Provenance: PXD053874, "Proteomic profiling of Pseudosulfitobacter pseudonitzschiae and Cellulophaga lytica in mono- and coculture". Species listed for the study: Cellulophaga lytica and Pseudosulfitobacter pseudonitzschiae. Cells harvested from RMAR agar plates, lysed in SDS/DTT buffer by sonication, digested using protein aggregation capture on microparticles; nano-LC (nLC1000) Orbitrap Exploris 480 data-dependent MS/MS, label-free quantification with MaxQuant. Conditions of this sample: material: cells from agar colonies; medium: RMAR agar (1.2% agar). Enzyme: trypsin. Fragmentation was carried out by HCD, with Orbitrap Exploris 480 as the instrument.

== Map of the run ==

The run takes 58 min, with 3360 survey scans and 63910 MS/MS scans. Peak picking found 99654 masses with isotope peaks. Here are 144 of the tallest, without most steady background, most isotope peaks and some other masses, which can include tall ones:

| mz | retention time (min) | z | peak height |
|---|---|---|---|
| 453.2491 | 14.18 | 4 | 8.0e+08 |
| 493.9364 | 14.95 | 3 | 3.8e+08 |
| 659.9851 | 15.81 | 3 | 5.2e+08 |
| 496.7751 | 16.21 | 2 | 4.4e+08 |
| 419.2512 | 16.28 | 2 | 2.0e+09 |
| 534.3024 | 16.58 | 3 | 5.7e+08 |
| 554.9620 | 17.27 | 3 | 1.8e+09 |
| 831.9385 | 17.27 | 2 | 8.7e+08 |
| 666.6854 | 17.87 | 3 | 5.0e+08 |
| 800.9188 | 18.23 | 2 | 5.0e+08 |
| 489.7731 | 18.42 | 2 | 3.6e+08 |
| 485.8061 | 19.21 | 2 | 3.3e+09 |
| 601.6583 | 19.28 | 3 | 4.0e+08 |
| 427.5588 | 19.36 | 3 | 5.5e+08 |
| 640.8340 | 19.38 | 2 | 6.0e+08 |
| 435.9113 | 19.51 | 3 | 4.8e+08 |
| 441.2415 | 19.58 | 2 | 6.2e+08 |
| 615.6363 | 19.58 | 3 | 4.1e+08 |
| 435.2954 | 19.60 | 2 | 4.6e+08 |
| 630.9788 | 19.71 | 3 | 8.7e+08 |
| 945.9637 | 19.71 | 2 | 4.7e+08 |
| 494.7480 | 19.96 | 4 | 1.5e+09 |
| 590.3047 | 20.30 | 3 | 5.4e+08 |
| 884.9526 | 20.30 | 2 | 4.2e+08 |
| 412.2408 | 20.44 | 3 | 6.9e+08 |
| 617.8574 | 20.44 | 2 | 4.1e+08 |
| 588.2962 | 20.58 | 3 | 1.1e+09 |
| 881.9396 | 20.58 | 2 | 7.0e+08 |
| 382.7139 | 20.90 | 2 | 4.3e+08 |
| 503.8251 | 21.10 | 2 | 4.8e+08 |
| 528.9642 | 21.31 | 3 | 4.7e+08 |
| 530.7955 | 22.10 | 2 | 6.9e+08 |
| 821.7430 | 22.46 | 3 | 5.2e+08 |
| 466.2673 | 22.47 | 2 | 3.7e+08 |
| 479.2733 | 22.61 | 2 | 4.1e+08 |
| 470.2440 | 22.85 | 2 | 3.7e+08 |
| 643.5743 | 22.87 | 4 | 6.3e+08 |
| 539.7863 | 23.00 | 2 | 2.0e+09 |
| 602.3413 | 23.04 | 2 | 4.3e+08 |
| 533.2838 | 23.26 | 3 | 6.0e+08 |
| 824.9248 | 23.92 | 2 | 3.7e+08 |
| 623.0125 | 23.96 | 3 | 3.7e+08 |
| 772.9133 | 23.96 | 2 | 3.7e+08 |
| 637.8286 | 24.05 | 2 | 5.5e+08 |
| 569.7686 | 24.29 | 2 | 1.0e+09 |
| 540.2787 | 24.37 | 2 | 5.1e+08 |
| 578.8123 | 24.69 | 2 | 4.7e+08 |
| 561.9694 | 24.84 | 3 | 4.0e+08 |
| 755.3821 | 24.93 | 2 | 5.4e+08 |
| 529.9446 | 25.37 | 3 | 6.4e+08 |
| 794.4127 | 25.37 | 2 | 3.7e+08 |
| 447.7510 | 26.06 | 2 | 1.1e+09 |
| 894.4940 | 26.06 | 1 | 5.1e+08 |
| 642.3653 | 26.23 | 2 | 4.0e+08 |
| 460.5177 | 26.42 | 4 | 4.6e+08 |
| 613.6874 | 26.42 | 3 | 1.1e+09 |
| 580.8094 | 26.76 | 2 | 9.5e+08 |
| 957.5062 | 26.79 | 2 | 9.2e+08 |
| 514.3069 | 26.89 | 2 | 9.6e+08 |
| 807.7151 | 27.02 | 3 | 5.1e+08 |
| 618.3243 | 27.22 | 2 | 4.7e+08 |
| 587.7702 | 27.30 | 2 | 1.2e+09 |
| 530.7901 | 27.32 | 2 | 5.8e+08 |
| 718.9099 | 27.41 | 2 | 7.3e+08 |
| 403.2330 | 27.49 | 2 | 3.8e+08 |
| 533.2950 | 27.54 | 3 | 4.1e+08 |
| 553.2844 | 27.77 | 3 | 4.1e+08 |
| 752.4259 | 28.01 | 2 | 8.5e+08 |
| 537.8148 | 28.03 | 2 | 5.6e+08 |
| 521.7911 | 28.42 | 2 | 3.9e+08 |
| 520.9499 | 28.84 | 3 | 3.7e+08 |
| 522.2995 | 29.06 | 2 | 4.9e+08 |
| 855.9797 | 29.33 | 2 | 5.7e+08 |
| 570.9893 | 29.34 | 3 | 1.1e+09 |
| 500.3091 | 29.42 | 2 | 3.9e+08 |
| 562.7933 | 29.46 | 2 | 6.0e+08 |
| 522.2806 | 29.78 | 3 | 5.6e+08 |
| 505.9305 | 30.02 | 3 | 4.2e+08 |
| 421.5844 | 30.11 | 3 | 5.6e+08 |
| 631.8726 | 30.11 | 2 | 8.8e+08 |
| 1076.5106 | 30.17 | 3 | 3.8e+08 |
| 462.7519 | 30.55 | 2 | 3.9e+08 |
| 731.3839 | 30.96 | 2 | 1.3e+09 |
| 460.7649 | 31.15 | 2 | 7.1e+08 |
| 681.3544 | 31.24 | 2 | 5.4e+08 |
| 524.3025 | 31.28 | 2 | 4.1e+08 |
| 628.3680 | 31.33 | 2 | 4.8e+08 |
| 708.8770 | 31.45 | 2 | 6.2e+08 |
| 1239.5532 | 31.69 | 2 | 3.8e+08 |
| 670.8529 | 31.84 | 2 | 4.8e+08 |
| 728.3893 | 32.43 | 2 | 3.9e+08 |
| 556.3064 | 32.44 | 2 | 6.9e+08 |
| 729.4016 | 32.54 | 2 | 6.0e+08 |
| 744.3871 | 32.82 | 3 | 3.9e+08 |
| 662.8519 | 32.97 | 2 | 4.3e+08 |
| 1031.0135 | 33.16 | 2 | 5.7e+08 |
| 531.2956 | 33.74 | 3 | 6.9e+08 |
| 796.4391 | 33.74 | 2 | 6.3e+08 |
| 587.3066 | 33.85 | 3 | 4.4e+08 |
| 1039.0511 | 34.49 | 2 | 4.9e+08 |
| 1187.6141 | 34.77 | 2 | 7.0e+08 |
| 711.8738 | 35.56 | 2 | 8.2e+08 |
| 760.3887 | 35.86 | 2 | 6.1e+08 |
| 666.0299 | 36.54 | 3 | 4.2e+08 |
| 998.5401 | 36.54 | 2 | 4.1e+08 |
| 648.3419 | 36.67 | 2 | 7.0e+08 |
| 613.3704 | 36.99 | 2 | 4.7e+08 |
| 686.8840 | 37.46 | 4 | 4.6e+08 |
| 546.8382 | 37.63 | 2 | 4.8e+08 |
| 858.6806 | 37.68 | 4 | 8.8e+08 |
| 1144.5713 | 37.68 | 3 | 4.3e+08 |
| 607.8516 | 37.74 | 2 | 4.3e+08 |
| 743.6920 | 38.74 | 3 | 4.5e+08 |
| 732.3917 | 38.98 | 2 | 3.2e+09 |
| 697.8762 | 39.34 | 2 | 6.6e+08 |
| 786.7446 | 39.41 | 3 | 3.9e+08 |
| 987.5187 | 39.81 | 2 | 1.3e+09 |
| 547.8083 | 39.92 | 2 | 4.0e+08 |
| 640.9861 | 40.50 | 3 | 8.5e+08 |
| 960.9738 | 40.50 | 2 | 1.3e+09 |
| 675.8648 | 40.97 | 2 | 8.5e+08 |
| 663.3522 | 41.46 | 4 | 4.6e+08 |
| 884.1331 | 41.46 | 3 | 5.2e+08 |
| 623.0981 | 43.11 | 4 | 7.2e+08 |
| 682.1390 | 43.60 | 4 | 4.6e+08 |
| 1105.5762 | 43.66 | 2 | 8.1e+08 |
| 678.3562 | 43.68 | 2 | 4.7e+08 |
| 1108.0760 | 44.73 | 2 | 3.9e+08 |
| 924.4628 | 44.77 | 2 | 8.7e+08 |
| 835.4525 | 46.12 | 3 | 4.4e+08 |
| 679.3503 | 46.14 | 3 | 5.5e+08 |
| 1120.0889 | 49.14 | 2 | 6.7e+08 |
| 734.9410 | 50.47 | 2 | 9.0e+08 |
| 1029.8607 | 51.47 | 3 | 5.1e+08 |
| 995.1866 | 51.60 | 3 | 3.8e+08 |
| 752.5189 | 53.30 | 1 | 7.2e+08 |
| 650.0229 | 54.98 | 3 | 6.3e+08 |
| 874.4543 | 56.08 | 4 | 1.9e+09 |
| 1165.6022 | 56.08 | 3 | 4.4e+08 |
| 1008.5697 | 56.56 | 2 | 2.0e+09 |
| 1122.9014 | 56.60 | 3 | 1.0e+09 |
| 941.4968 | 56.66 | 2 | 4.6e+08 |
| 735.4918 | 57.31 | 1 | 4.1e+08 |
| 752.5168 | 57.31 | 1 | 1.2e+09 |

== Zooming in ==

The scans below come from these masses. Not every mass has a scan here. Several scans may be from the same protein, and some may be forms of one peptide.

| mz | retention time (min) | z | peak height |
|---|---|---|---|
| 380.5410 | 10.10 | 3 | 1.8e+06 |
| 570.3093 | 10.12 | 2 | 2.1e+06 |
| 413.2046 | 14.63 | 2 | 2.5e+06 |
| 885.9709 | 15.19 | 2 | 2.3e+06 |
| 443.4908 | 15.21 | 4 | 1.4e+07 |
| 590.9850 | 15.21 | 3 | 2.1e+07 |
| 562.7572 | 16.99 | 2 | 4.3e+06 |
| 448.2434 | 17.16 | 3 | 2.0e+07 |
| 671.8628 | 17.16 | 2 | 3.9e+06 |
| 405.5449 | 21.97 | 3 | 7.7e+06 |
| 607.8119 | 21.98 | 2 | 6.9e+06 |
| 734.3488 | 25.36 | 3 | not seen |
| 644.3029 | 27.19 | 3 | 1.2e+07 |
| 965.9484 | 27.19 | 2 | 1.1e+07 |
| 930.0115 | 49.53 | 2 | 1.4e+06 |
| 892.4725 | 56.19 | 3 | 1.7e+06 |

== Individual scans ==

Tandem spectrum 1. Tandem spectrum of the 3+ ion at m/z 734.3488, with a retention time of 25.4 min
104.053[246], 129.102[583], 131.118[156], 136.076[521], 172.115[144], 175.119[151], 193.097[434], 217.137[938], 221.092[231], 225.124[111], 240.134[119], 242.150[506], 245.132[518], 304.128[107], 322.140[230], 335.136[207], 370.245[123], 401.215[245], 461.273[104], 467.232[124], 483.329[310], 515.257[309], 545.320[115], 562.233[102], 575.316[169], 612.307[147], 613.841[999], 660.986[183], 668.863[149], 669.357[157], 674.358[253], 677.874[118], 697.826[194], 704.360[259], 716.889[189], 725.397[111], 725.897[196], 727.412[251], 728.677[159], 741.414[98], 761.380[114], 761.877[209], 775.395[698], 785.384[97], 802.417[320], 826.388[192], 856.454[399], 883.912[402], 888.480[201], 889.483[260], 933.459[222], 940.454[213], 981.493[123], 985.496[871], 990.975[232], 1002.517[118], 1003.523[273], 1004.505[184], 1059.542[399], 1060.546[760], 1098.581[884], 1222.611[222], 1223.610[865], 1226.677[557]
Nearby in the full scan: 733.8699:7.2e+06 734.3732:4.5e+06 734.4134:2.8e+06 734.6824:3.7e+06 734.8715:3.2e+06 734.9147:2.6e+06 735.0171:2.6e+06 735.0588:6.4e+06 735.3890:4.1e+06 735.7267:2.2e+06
Annotation: 136.076 imm Y | 193.097 a2 | 883.912 y15++ | 802.417 y6 | 674.358 y5 | 104.053 imm M | 990.975 y17++ | 221.092 b2 | 322.140 b3 | 933.459 y7 | 940.454 y16++ | 761.877 y13++ | 697.826 y12++ | 826.388 y14++ | 1004.505 y8 | 660.986 y17+++ | 728.677 p-NH3+++ | 175.119 y1 | 467.232 y7++ | 545.320 y4 | 304.128 b3-H2O | 785.384 y6-NH3
Candidate peptides:
1. GYTLDEKGFDAAMQEQKNR	99%
Likely interfering peptide: LQKLEELVNPER [z=2] - 242.150 b2 | 370.245 b3 | 401.215 y3 | 483.329 b4 | 515.257 y4 | 727.412 y6 | 741.414 b6 | 856.454 y7 | 985.496 y8 | 1098.581 y9 | 1226.677 y10

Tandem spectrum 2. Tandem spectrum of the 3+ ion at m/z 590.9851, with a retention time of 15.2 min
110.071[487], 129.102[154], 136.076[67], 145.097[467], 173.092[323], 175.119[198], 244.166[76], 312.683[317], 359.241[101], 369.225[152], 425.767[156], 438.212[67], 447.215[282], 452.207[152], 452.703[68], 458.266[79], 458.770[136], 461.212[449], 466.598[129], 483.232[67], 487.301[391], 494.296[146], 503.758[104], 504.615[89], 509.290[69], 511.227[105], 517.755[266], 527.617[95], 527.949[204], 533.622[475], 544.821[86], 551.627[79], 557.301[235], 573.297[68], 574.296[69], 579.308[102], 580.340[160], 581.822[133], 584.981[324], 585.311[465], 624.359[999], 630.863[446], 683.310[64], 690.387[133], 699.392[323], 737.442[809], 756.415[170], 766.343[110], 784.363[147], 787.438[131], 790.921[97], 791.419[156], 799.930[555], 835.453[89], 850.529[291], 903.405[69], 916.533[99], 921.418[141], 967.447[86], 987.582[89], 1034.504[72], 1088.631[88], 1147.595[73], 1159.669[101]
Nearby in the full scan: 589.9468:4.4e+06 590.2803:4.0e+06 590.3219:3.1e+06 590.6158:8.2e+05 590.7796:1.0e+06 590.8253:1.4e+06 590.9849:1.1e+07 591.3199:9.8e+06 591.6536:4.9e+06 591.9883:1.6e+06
Annotation: 624.359 y5 | 737.442 y6 | 799.930 y14++ | 110.071 imm H | 533.622 y14+++ | 145.097 a2 | 585.311 p-NH3+++ | 461.212 b9++ | 630.863 y11++ | 487.301 y4 | 584.981 p-H2O+++ | 699.392 y12++ | 173.092 b2 | 312.683 y5++ | 850.529 y7 | 517.755 b10++ | 557.301 y15+++ | 175.119 y1 | 756.415 y13++ | 580.340 y10++ | 425.767 y7++ | 791.419 y14-NH3++ | 452.207 b9-H2O++ | 369.225 y6++ | 784.363 b8 | 494.296 y8++ | 921.418 b9 | 690.387 y12-H2O++ | 766.343 b8-H2O | 511.227 b5 | 359.241 y3 | 1159.669 y10 | 790.921 y14-H2O++ | 987.582 y8 | 504.615 y13+++ | 835.453 y15++ | 1088.631 y9 | 544.821 y9++ | 1147.595 b11 | 1034.504 b10 | 574.296 b11++ | 903.405 b9-H2O | 452.703 b9-NH3++ | 483.232 a5 | 683.310 b7
Candidate peptides:
1. TASNHTATHLLHQALR	99%

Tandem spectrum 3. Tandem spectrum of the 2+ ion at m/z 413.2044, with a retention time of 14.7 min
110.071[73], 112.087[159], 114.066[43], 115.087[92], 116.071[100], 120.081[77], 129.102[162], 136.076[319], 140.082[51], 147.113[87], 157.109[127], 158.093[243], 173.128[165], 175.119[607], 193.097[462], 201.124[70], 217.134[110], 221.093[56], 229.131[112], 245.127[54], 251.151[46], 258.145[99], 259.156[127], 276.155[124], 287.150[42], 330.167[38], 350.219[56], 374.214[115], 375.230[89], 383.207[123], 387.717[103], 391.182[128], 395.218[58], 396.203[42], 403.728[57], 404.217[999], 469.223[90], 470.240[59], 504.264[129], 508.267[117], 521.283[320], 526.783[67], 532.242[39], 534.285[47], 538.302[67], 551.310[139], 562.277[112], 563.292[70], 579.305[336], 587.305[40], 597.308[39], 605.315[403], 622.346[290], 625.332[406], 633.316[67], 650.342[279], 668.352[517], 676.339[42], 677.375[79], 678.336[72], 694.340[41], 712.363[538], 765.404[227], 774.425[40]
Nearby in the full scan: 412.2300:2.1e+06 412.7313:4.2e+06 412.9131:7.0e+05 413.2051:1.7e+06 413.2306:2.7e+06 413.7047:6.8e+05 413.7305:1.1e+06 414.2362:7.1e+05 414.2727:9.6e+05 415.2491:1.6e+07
Annotation: 193.097 a2 | 605.315 y5 | 136.076 imm Y | 129.102 y1-H2O | 504.264 y4 | 391.182 y3 | 276.155 y2 | 258.145 y2-H2O | 147.113 y1 | 221.093 b2 | 587.305 y5-H2O | 532.242 b5-H2O
Candidate peptides:
1. GYTLDEK	99%
Likely interfering peptide: RFFGAAR [z=2] - 175.119 y1 | 374.214 y4 | 508.267 b4 | 521.283 y5 | 579.305 b5 | 650.342 b6 | 668.352 y6

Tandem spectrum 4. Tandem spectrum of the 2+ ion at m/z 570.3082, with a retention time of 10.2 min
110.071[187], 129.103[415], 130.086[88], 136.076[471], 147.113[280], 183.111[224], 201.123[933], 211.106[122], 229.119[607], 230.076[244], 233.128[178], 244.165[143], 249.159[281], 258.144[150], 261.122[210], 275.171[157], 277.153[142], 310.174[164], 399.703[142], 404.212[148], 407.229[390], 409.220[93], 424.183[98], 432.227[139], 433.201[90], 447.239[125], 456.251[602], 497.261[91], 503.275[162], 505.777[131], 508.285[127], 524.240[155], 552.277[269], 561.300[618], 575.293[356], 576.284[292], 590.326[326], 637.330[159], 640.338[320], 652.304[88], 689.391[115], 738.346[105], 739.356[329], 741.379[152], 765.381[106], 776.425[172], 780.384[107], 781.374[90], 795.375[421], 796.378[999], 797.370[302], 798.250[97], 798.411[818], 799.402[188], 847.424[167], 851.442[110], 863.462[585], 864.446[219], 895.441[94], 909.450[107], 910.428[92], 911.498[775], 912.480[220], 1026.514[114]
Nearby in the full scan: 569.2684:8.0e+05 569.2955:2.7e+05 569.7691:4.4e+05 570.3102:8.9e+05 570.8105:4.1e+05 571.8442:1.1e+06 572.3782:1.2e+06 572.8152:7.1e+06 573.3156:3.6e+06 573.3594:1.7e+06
Annotation: 201.123 a2 | 798.411 y7 | 911.498 y8 | 561.300 p-H2O++ | 229.119 b2 | 456.251 y8++ | 129.103 y1-H2O | 640.338 y5 | 147.113 y1 | 110.071 imm H | 847.424 b8-H2O | 503.275 y4 | 637.330 b6 | 275.171 y2 | 741.379 y6 | 258.144 y2-NH3 | 404.212 y3 | 399.703 y7++ | 505.777 y9++ | 447.239 y8-H2O++ | 211.106 b2-H2O | 409.220 internal-LGTH | 497.261 b9++ | 781.374 y7-NH3 | 130.086 y1-NH3
Candidate peptides:
1. EVLGTHVEQK	99%

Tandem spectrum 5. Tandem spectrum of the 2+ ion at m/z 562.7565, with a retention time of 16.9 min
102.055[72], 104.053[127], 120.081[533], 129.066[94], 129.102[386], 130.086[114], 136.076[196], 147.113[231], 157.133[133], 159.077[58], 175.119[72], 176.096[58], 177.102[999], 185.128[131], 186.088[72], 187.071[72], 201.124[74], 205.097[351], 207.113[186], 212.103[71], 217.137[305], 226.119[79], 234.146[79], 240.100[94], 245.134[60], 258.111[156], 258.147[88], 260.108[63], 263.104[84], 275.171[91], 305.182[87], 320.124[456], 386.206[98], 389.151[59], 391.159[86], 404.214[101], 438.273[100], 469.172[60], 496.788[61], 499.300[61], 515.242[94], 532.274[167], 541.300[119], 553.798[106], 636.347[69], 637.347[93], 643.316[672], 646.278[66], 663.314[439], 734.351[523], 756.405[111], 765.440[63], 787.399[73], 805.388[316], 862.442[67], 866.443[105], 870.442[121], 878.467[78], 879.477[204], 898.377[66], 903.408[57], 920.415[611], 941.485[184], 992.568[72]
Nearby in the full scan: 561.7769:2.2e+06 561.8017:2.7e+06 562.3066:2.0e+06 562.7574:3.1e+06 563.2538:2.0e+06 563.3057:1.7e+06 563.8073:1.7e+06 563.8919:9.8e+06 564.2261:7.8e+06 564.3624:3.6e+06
Annotation: 177.102 a2 | 920.415 y8 | 120.081 imm F | 734.351 y6 | 320.124 b3 | 663.314 y5 | 129.102 y1-H2O | 205.097 b2 | 805.388 y7 | 147.113 y1 | 532.274 y4 | 258.111 internal-QE | 104.053 imm M | 130.086 y1-NH3 | 404.214 y3 | 386.206 y3-H2O | 515.242 y4-NH3 | 240.100 internal-QE-H2O | 275.171 y2 | 258.147 y2-NH3 | 391.159 b4 | 263.104 internal-FD | 187.071 internal-DA | 102.055 imm E | 260.108 internal-MQ | 389.151 internal-MQE | 159.077 internal-DA-CO
Candidate peptides:
1. GFDAAMQEQK	99%
Likely interfering peptide: ALANLPENQR [z=2] - 175.119 y1 | 185.128 b2 | 643.316 y5 | 756.405 y6 | 870.442 y7 | 941.485 y8

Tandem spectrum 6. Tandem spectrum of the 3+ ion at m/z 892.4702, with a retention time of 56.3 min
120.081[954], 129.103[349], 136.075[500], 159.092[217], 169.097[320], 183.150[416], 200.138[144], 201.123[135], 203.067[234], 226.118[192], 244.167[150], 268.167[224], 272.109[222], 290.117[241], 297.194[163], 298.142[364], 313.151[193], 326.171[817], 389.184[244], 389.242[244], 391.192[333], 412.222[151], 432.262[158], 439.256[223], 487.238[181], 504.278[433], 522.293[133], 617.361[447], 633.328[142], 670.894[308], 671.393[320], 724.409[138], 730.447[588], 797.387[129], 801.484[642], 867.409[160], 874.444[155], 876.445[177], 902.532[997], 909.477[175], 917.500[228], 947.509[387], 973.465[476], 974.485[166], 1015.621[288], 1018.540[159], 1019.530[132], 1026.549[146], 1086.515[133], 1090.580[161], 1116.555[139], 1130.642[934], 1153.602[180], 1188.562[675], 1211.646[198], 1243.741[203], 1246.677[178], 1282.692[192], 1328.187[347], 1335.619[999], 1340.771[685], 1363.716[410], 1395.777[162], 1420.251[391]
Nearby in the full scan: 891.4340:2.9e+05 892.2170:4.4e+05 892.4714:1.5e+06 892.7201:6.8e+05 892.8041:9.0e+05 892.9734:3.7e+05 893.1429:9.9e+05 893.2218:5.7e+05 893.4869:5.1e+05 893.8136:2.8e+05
Annotation: 1335.619 b11 | 902.532 y8 | 120.081 imm F | 1130.642 y10 | 326.171 internal-PID | 1340.771 y12 | 1188.562 b10 | 801.484 y7 | 730.447 y6 | 136.075 imm Y | 973.465 b17++ | 617.361 y5 | 504.278 y4 | 391.192 y3 | 671.393 y12++ 13C | 670.894 y12++ | 1015.621 y9 | 439.256 internal-PIDL | 1243.741 y11 | 867.409 b7 | 200.138 b2 | 201.123 internal-LS
Candidate peptides:
1. KAFELYDTYGFPIDLTALILSER	99%

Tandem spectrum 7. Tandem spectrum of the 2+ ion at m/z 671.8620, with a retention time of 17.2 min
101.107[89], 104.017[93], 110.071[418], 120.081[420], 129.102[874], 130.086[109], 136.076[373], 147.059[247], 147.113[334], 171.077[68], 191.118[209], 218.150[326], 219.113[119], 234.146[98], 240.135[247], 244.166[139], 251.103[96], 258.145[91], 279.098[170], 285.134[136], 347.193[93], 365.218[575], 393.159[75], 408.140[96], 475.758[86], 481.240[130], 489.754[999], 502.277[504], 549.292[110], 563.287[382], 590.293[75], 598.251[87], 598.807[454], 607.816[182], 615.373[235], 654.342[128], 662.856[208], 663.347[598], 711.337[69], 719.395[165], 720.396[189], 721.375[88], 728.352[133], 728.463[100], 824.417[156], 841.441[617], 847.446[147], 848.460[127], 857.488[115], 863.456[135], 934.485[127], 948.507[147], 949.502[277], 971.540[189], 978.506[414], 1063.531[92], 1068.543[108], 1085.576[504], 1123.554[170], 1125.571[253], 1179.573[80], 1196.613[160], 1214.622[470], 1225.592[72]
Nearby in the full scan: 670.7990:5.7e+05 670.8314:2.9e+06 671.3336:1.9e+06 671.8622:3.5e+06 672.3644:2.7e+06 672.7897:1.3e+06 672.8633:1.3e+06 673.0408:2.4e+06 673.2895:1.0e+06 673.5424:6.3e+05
Annotation: 489.754 b8++ | 129.102 y1-H2O | 841.441 b7 | 663.347 p-NH3++ | 365.218 y3 | 502.277 y4 | 1085.576 y9 | 1214.622 y10 | 598.807 b10++ | 120.081 imm F | 110.071 imm H | 978.506 b8 | 563.287 b9++ | 147.113 y1 | 218.150 y2 | 1125.571 b9 | 240.135 b2-H2O | 191.118 internal-FA-CO | 662.856 p-H2O++ | 971.540 y8 | 607.816 y10++ | 1196.613 b10 | 824.417 b7-NH3 | 285.134 internal-HF | 728.352 b6 | 481.240 b8-NH3++ | 219.113 internal-FA | 857.488 y7 | 130.086 y1-NH3 | 1068.543 y9-NH3 | 258.145 b2 | 101.107 a1 | 598.251 b5-NH3 | 1179.573 b10-NH3 | 590.293 b10-NH3++ | 711.337 b6-NH3
Candidate peptides:
1. KENNEIIHFAK	99%

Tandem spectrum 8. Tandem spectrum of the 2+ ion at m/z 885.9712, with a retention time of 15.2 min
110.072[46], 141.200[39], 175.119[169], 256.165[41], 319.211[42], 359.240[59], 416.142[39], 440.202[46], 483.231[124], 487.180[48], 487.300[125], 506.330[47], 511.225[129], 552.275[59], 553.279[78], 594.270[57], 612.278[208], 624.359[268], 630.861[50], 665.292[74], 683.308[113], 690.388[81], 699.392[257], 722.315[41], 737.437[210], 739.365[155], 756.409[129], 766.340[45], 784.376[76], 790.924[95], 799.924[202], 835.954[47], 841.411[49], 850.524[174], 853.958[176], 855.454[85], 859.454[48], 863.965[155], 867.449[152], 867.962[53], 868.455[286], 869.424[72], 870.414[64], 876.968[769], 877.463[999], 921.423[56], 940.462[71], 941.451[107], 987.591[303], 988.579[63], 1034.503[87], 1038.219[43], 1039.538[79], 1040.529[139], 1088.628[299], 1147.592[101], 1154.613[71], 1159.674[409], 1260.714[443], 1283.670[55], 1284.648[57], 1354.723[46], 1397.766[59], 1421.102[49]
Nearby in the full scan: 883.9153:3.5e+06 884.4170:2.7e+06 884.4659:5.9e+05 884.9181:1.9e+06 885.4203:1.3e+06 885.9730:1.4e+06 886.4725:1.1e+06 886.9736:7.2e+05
Same neutral mass as scan 2, at another charge and at about the same time. Shared peaks include that scan's y7, y8, y9, y10, y11++, y12++, y13++ and y14++.
Annotation: 877.463 p-NH3++ | 876.968 p-H2O++ | 1260.714 y11 | 1159.674 y10 | 987.591 y8 | 1088.628 y9 | 624.359 y5 | 699.392 y12++ | 737.437 y6 | 612.278 b6 | 799.924 y14++ | 850.524 y7 | 175.119 y1 | 511.225 b5 | 756.409 y13++ | 487.300 y4 | 483.231 a5 | 683.308 b7 | 1147.592 b11 | 790.924 y14-H2O++ | 1034.503 b10 | 690.388 y12-H2O++ | 665.292 b7-H2O | 359.240 y3 | 1397.766 y12 | 1284.648 b12 | 594.270 b6-H2O | 921.423 b9 | 630.861 y11++ | 110.072 imm H | 766.340 b8-H2O
Candidate peptides:
1. TASNHTATHLLHQALR	99%

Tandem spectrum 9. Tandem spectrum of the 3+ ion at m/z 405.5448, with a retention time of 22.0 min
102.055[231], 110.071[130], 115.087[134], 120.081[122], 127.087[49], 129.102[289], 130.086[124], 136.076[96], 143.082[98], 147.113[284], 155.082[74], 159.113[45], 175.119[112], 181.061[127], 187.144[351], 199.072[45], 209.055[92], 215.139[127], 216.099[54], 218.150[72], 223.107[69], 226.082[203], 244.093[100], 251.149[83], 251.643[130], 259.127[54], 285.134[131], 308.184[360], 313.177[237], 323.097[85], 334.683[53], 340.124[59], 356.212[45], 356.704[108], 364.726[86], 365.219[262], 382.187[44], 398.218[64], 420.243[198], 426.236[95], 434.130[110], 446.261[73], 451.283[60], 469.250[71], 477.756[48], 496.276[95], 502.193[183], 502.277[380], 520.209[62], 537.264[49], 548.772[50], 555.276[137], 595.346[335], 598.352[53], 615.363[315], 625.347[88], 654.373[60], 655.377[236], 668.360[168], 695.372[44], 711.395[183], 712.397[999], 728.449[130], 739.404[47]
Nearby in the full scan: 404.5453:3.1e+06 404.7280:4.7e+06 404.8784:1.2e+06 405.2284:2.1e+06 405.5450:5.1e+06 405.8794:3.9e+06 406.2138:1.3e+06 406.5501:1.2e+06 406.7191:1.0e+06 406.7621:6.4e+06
Against scan 7, the neutral mass is about 128.10 Da lighter. Recurring here: scan 7's y1, y2, y3 and y4.
Annotation: 502.277 y4 | 308.184 y5++ | 615.363 y5 | 129.102 y1-H2O | 147.113 y1 | 365.219 y3 | 102.055 a1 | 226.082 b2-H2O | 420.243 y7-H2O++ | 728.449 y6 | 110.071 imm H | 251.643 y4++ | 130.086 y1-NH3 | 120.081 imm F | 244.093 b2 | 364.726 y6++ | 218.150 y2 | 398.218 internal-IHF | 340.124 b3-H2O | 216.099 a2 | 477.756 y8-NH3++ | 356.212 y6-NH3++
Candidate peptides:
1. ENNEIIHFAK	99%

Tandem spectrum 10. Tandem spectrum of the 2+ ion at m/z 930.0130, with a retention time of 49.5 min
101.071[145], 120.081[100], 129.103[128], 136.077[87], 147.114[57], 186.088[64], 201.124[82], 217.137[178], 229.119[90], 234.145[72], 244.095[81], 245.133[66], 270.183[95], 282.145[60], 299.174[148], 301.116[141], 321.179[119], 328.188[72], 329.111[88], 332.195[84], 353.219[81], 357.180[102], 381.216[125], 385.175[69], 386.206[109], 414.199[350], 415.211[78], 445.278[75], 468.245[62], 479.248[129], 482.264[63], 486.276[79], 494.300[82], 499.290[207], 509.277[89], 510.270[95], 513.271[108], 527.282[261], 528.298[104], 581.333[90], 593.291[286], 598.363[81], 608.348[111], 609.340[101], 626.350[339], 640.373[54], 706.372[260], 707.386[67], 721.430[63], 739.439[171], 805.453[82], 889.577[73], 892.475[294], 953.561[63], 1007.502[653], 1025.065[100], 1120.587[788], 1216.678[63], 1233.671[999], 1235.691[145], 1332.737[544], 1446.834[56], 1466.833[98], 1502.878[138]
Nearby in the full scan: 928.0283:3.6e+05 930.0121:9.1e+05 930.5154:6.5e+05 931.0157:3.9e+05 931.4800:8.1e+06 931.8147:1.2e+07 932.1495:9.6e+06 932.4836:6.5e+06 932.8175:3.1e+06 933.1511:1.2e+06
Annotation: 1233.671 y12 | 1120.587 y11 | 1007.502 y10 | 1332.737 y13 | 414.199 b4 | 626.350 b6 | 892.475 y9 | 593.291 y6 | 527.282 b5 | 706.372 y7 | 499.290 a5 | 739.439 b7 | 299.174 internal-QGL | 101.071 imm Q | 301.116 internal-DQG | 479.248 y5 | 129.103 y1-H2O | 321.179 y3 | 608.348 b6-H2O | 386.206 a4 | 357.180 b3 | 270.183 internal-GLV | 229.119 b2 | 509.277 b5-H2O | 805.453 y8 | 201.124 a2 | 244.095 internal-DQ | 234.145 y2 | 186.088 internal-QG | 721.430 b7-H2O | 147.114 y1
Candidate peptides:
1. LDQGLVLLDSVINSASSK	99%

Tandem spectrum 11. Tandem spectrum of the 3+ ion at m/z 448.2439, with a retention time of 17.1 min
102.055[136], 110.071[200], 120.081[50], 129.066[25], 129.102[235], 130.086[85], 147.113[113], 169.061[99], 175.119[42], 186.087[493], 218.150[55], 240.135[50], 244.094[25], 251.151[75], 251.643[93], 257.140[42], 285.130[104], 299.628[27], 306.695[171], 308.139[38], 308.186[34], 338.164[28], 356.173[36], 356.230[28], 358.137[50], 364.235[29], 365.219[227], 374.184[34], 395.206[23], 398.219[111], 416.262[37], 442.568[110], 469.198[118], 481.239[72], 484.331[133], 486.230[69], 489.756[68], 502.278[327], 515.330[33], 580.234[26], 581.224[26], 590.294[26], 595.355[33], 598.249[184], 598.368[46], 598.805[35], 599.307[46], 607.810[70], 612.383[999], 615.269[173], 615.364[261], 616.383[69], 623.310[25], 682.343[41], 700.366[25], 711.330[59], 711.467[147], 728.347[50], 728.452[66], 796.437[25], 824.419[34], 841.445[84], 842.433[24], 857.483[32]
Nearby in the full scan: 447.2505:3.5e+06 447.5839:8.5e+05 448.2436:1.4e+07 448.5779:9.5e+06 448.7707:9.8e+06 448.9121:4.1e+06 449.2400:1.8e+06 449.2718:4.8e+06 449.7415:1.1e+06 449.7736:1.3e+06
The same neutral mass as scan 7, in a different charge state and at about the same time. Recurring here: that scan's b8++, b10++, y1, y2, y3, y4, y7 and y10++.
Annotation: 502.278 y4 | 615.364 y5 | 129.102 y1-H2O | 365.219 y3 | 110.071 imm H | 598.249 b5-NH3 | 615.269 b5 | 102.055 imm E | 469.198 b4-NH3 | 147.113 y1 | 398.219 internal-IHF | 442.568 p-NH3+++ | 251.643 y4++ | 130.086 y1-NH3 | 841.445 b7 | 251.151 internal-IH | 481.239 b8-NH3++ | 607.810 y10++ | 486.230 b4 | 489.756 b8++ | 728.452 y6 | 711.330 b6-NH3 | 218.150 y2 | 728.347 b6 | 358.137 internal-ENN | 120.081 imm F | 240.135 b2-H2O | 599.307 y10-NH3++ | 308.139 b5++ | 356.173 b6-NH3++ | 598.805 b10++ | 824.419 b7-NH3 | 308.186 y5++ | 857.483 y7 | 364.235 internal-IIH | 299.628 b5-NH3++ | 590.294 b10-NH3++ | 244.094 internal-EN | 700.366 a6
Candidate peptides:
1. KENNEIIHFAK	99%

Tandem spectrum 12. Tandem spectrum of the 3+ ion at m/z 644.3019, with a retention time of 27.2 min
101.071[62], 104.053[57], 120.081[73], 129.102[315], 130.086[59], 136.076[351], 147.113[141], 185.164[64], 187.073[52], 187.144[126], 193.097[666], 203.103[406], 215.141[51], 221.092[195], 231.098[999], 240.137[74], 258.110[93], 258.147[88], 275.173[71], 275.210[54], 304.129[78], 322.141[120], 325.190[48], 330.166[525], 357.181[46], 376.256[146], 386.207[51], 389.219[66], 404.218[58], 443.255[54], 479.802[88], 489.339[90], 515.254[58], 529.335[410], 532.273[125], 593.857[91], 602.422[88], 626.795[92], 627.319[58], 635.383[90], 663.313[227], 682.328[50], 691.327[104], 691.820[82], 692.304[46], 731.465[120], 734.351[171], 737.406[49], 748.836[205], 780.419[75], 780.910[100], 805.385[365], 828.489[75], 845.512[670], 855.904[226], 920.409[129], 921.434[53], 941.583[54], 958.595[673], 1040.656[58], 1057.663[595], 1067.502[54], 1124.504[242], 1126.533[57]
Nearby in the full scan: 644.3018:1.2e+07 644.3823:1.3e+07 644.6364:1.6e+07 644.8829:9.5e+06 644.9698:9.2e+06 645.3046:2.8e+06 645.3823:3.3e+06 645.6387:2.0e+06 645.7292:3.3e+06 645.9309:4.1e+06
Against scan 1, the neutral mass is about 270.14 Da lighter. Recurring here: that scan's b2 and b3. Shifted by that mass: scan 1's y4 to 275.173 (y2 here), y5 to 404.218 (y3 here), y6 to 532.273 (y4 here), y7 to 663.313 (y5 here), y8 to 734.351 (y6 here).
Annotation: 193.097 a2 | 330.166 internal-TLD | 805.385 y7 | 136.076 imm Y | 129.102 y1-H2O | 1124.504 y10 | 663.313 y5 | 855.904 y15++ | 748.836 y13++ | 221.092 b2 | 734.351 y6 | 147.113 y1 | 920.409 y8 | 532.273 y4 | 322.141 b3 | 691.327 y12++ | 258.110 internal-DAA | 626.795 y11++ | 258.147 y2-NH3 | 304.129 b3-H2O | 120.081 imm F | 275.173 y2 | 101.071 imm Q | 130.086 y1-NH3 | 515.254 y4-NH3 | 404.218 y3 | 104.053 imm M | 1067.502 y9 | 386.207 y3-H2O | 682.328 y12-H2O++
Candidate peptides:
1. GYTLDEKGFDAAMQEQK	99%

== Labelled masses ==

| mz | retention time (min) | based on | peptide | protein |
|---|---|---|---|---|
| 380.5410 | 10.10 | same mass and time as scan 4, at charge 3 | EVLGTHVEQK | alaS |
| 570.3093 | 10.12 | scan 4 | EVLGTHVEQK | alaS |
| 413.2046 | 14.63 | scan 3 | GYTLDEK | alaS |
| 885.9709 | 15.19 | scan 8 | TASNHTATHLLHQALR | alaS |
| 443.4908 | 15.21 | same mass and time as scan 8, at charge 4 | TASNHTATHLLHQALR | alaS |
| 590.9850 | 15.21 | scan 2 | TASNHTATHLLHQALR | alaS |
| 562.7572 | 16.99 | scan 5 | GFDAAMQEQK | alaS |
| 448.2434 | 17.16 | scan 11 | KENNEIIHFAK | alaS |
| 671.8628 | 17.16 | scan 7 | KENNEIIHFAK | alaS |
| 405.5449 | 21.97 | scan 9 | ENNEIIHFAK | alaS |
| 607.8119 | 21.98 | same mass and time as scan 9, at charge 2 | ENNEIIHFAK | alaS |
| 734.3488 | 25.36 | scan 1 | GYTLDEKGFDAAMQEQKNR | alaS |
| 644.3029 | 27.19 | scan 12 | GYTLDEKGFDAAMQEQK | alaS |
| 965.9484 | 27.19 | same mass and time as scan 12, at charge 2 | GYTLDEKGFDAAMQEQK | alaS |
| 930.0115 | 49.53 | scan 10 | LDQGLVLLDSVINSASSK | alaS |
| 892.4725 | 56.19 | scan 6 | KAFELYDTYGFPIDLTALILSER | alaS |

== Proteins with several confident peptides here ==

- Scans 1, 2, 3, 4, 5, 6, 7, 8, 9, 10, 11 and 12: 10 peptides of Alanine--tRNA ligase (alaS, F0RBR1). These scans cover residues 375-392, 398-439, 527-537 and 559-584 of its 871 residues.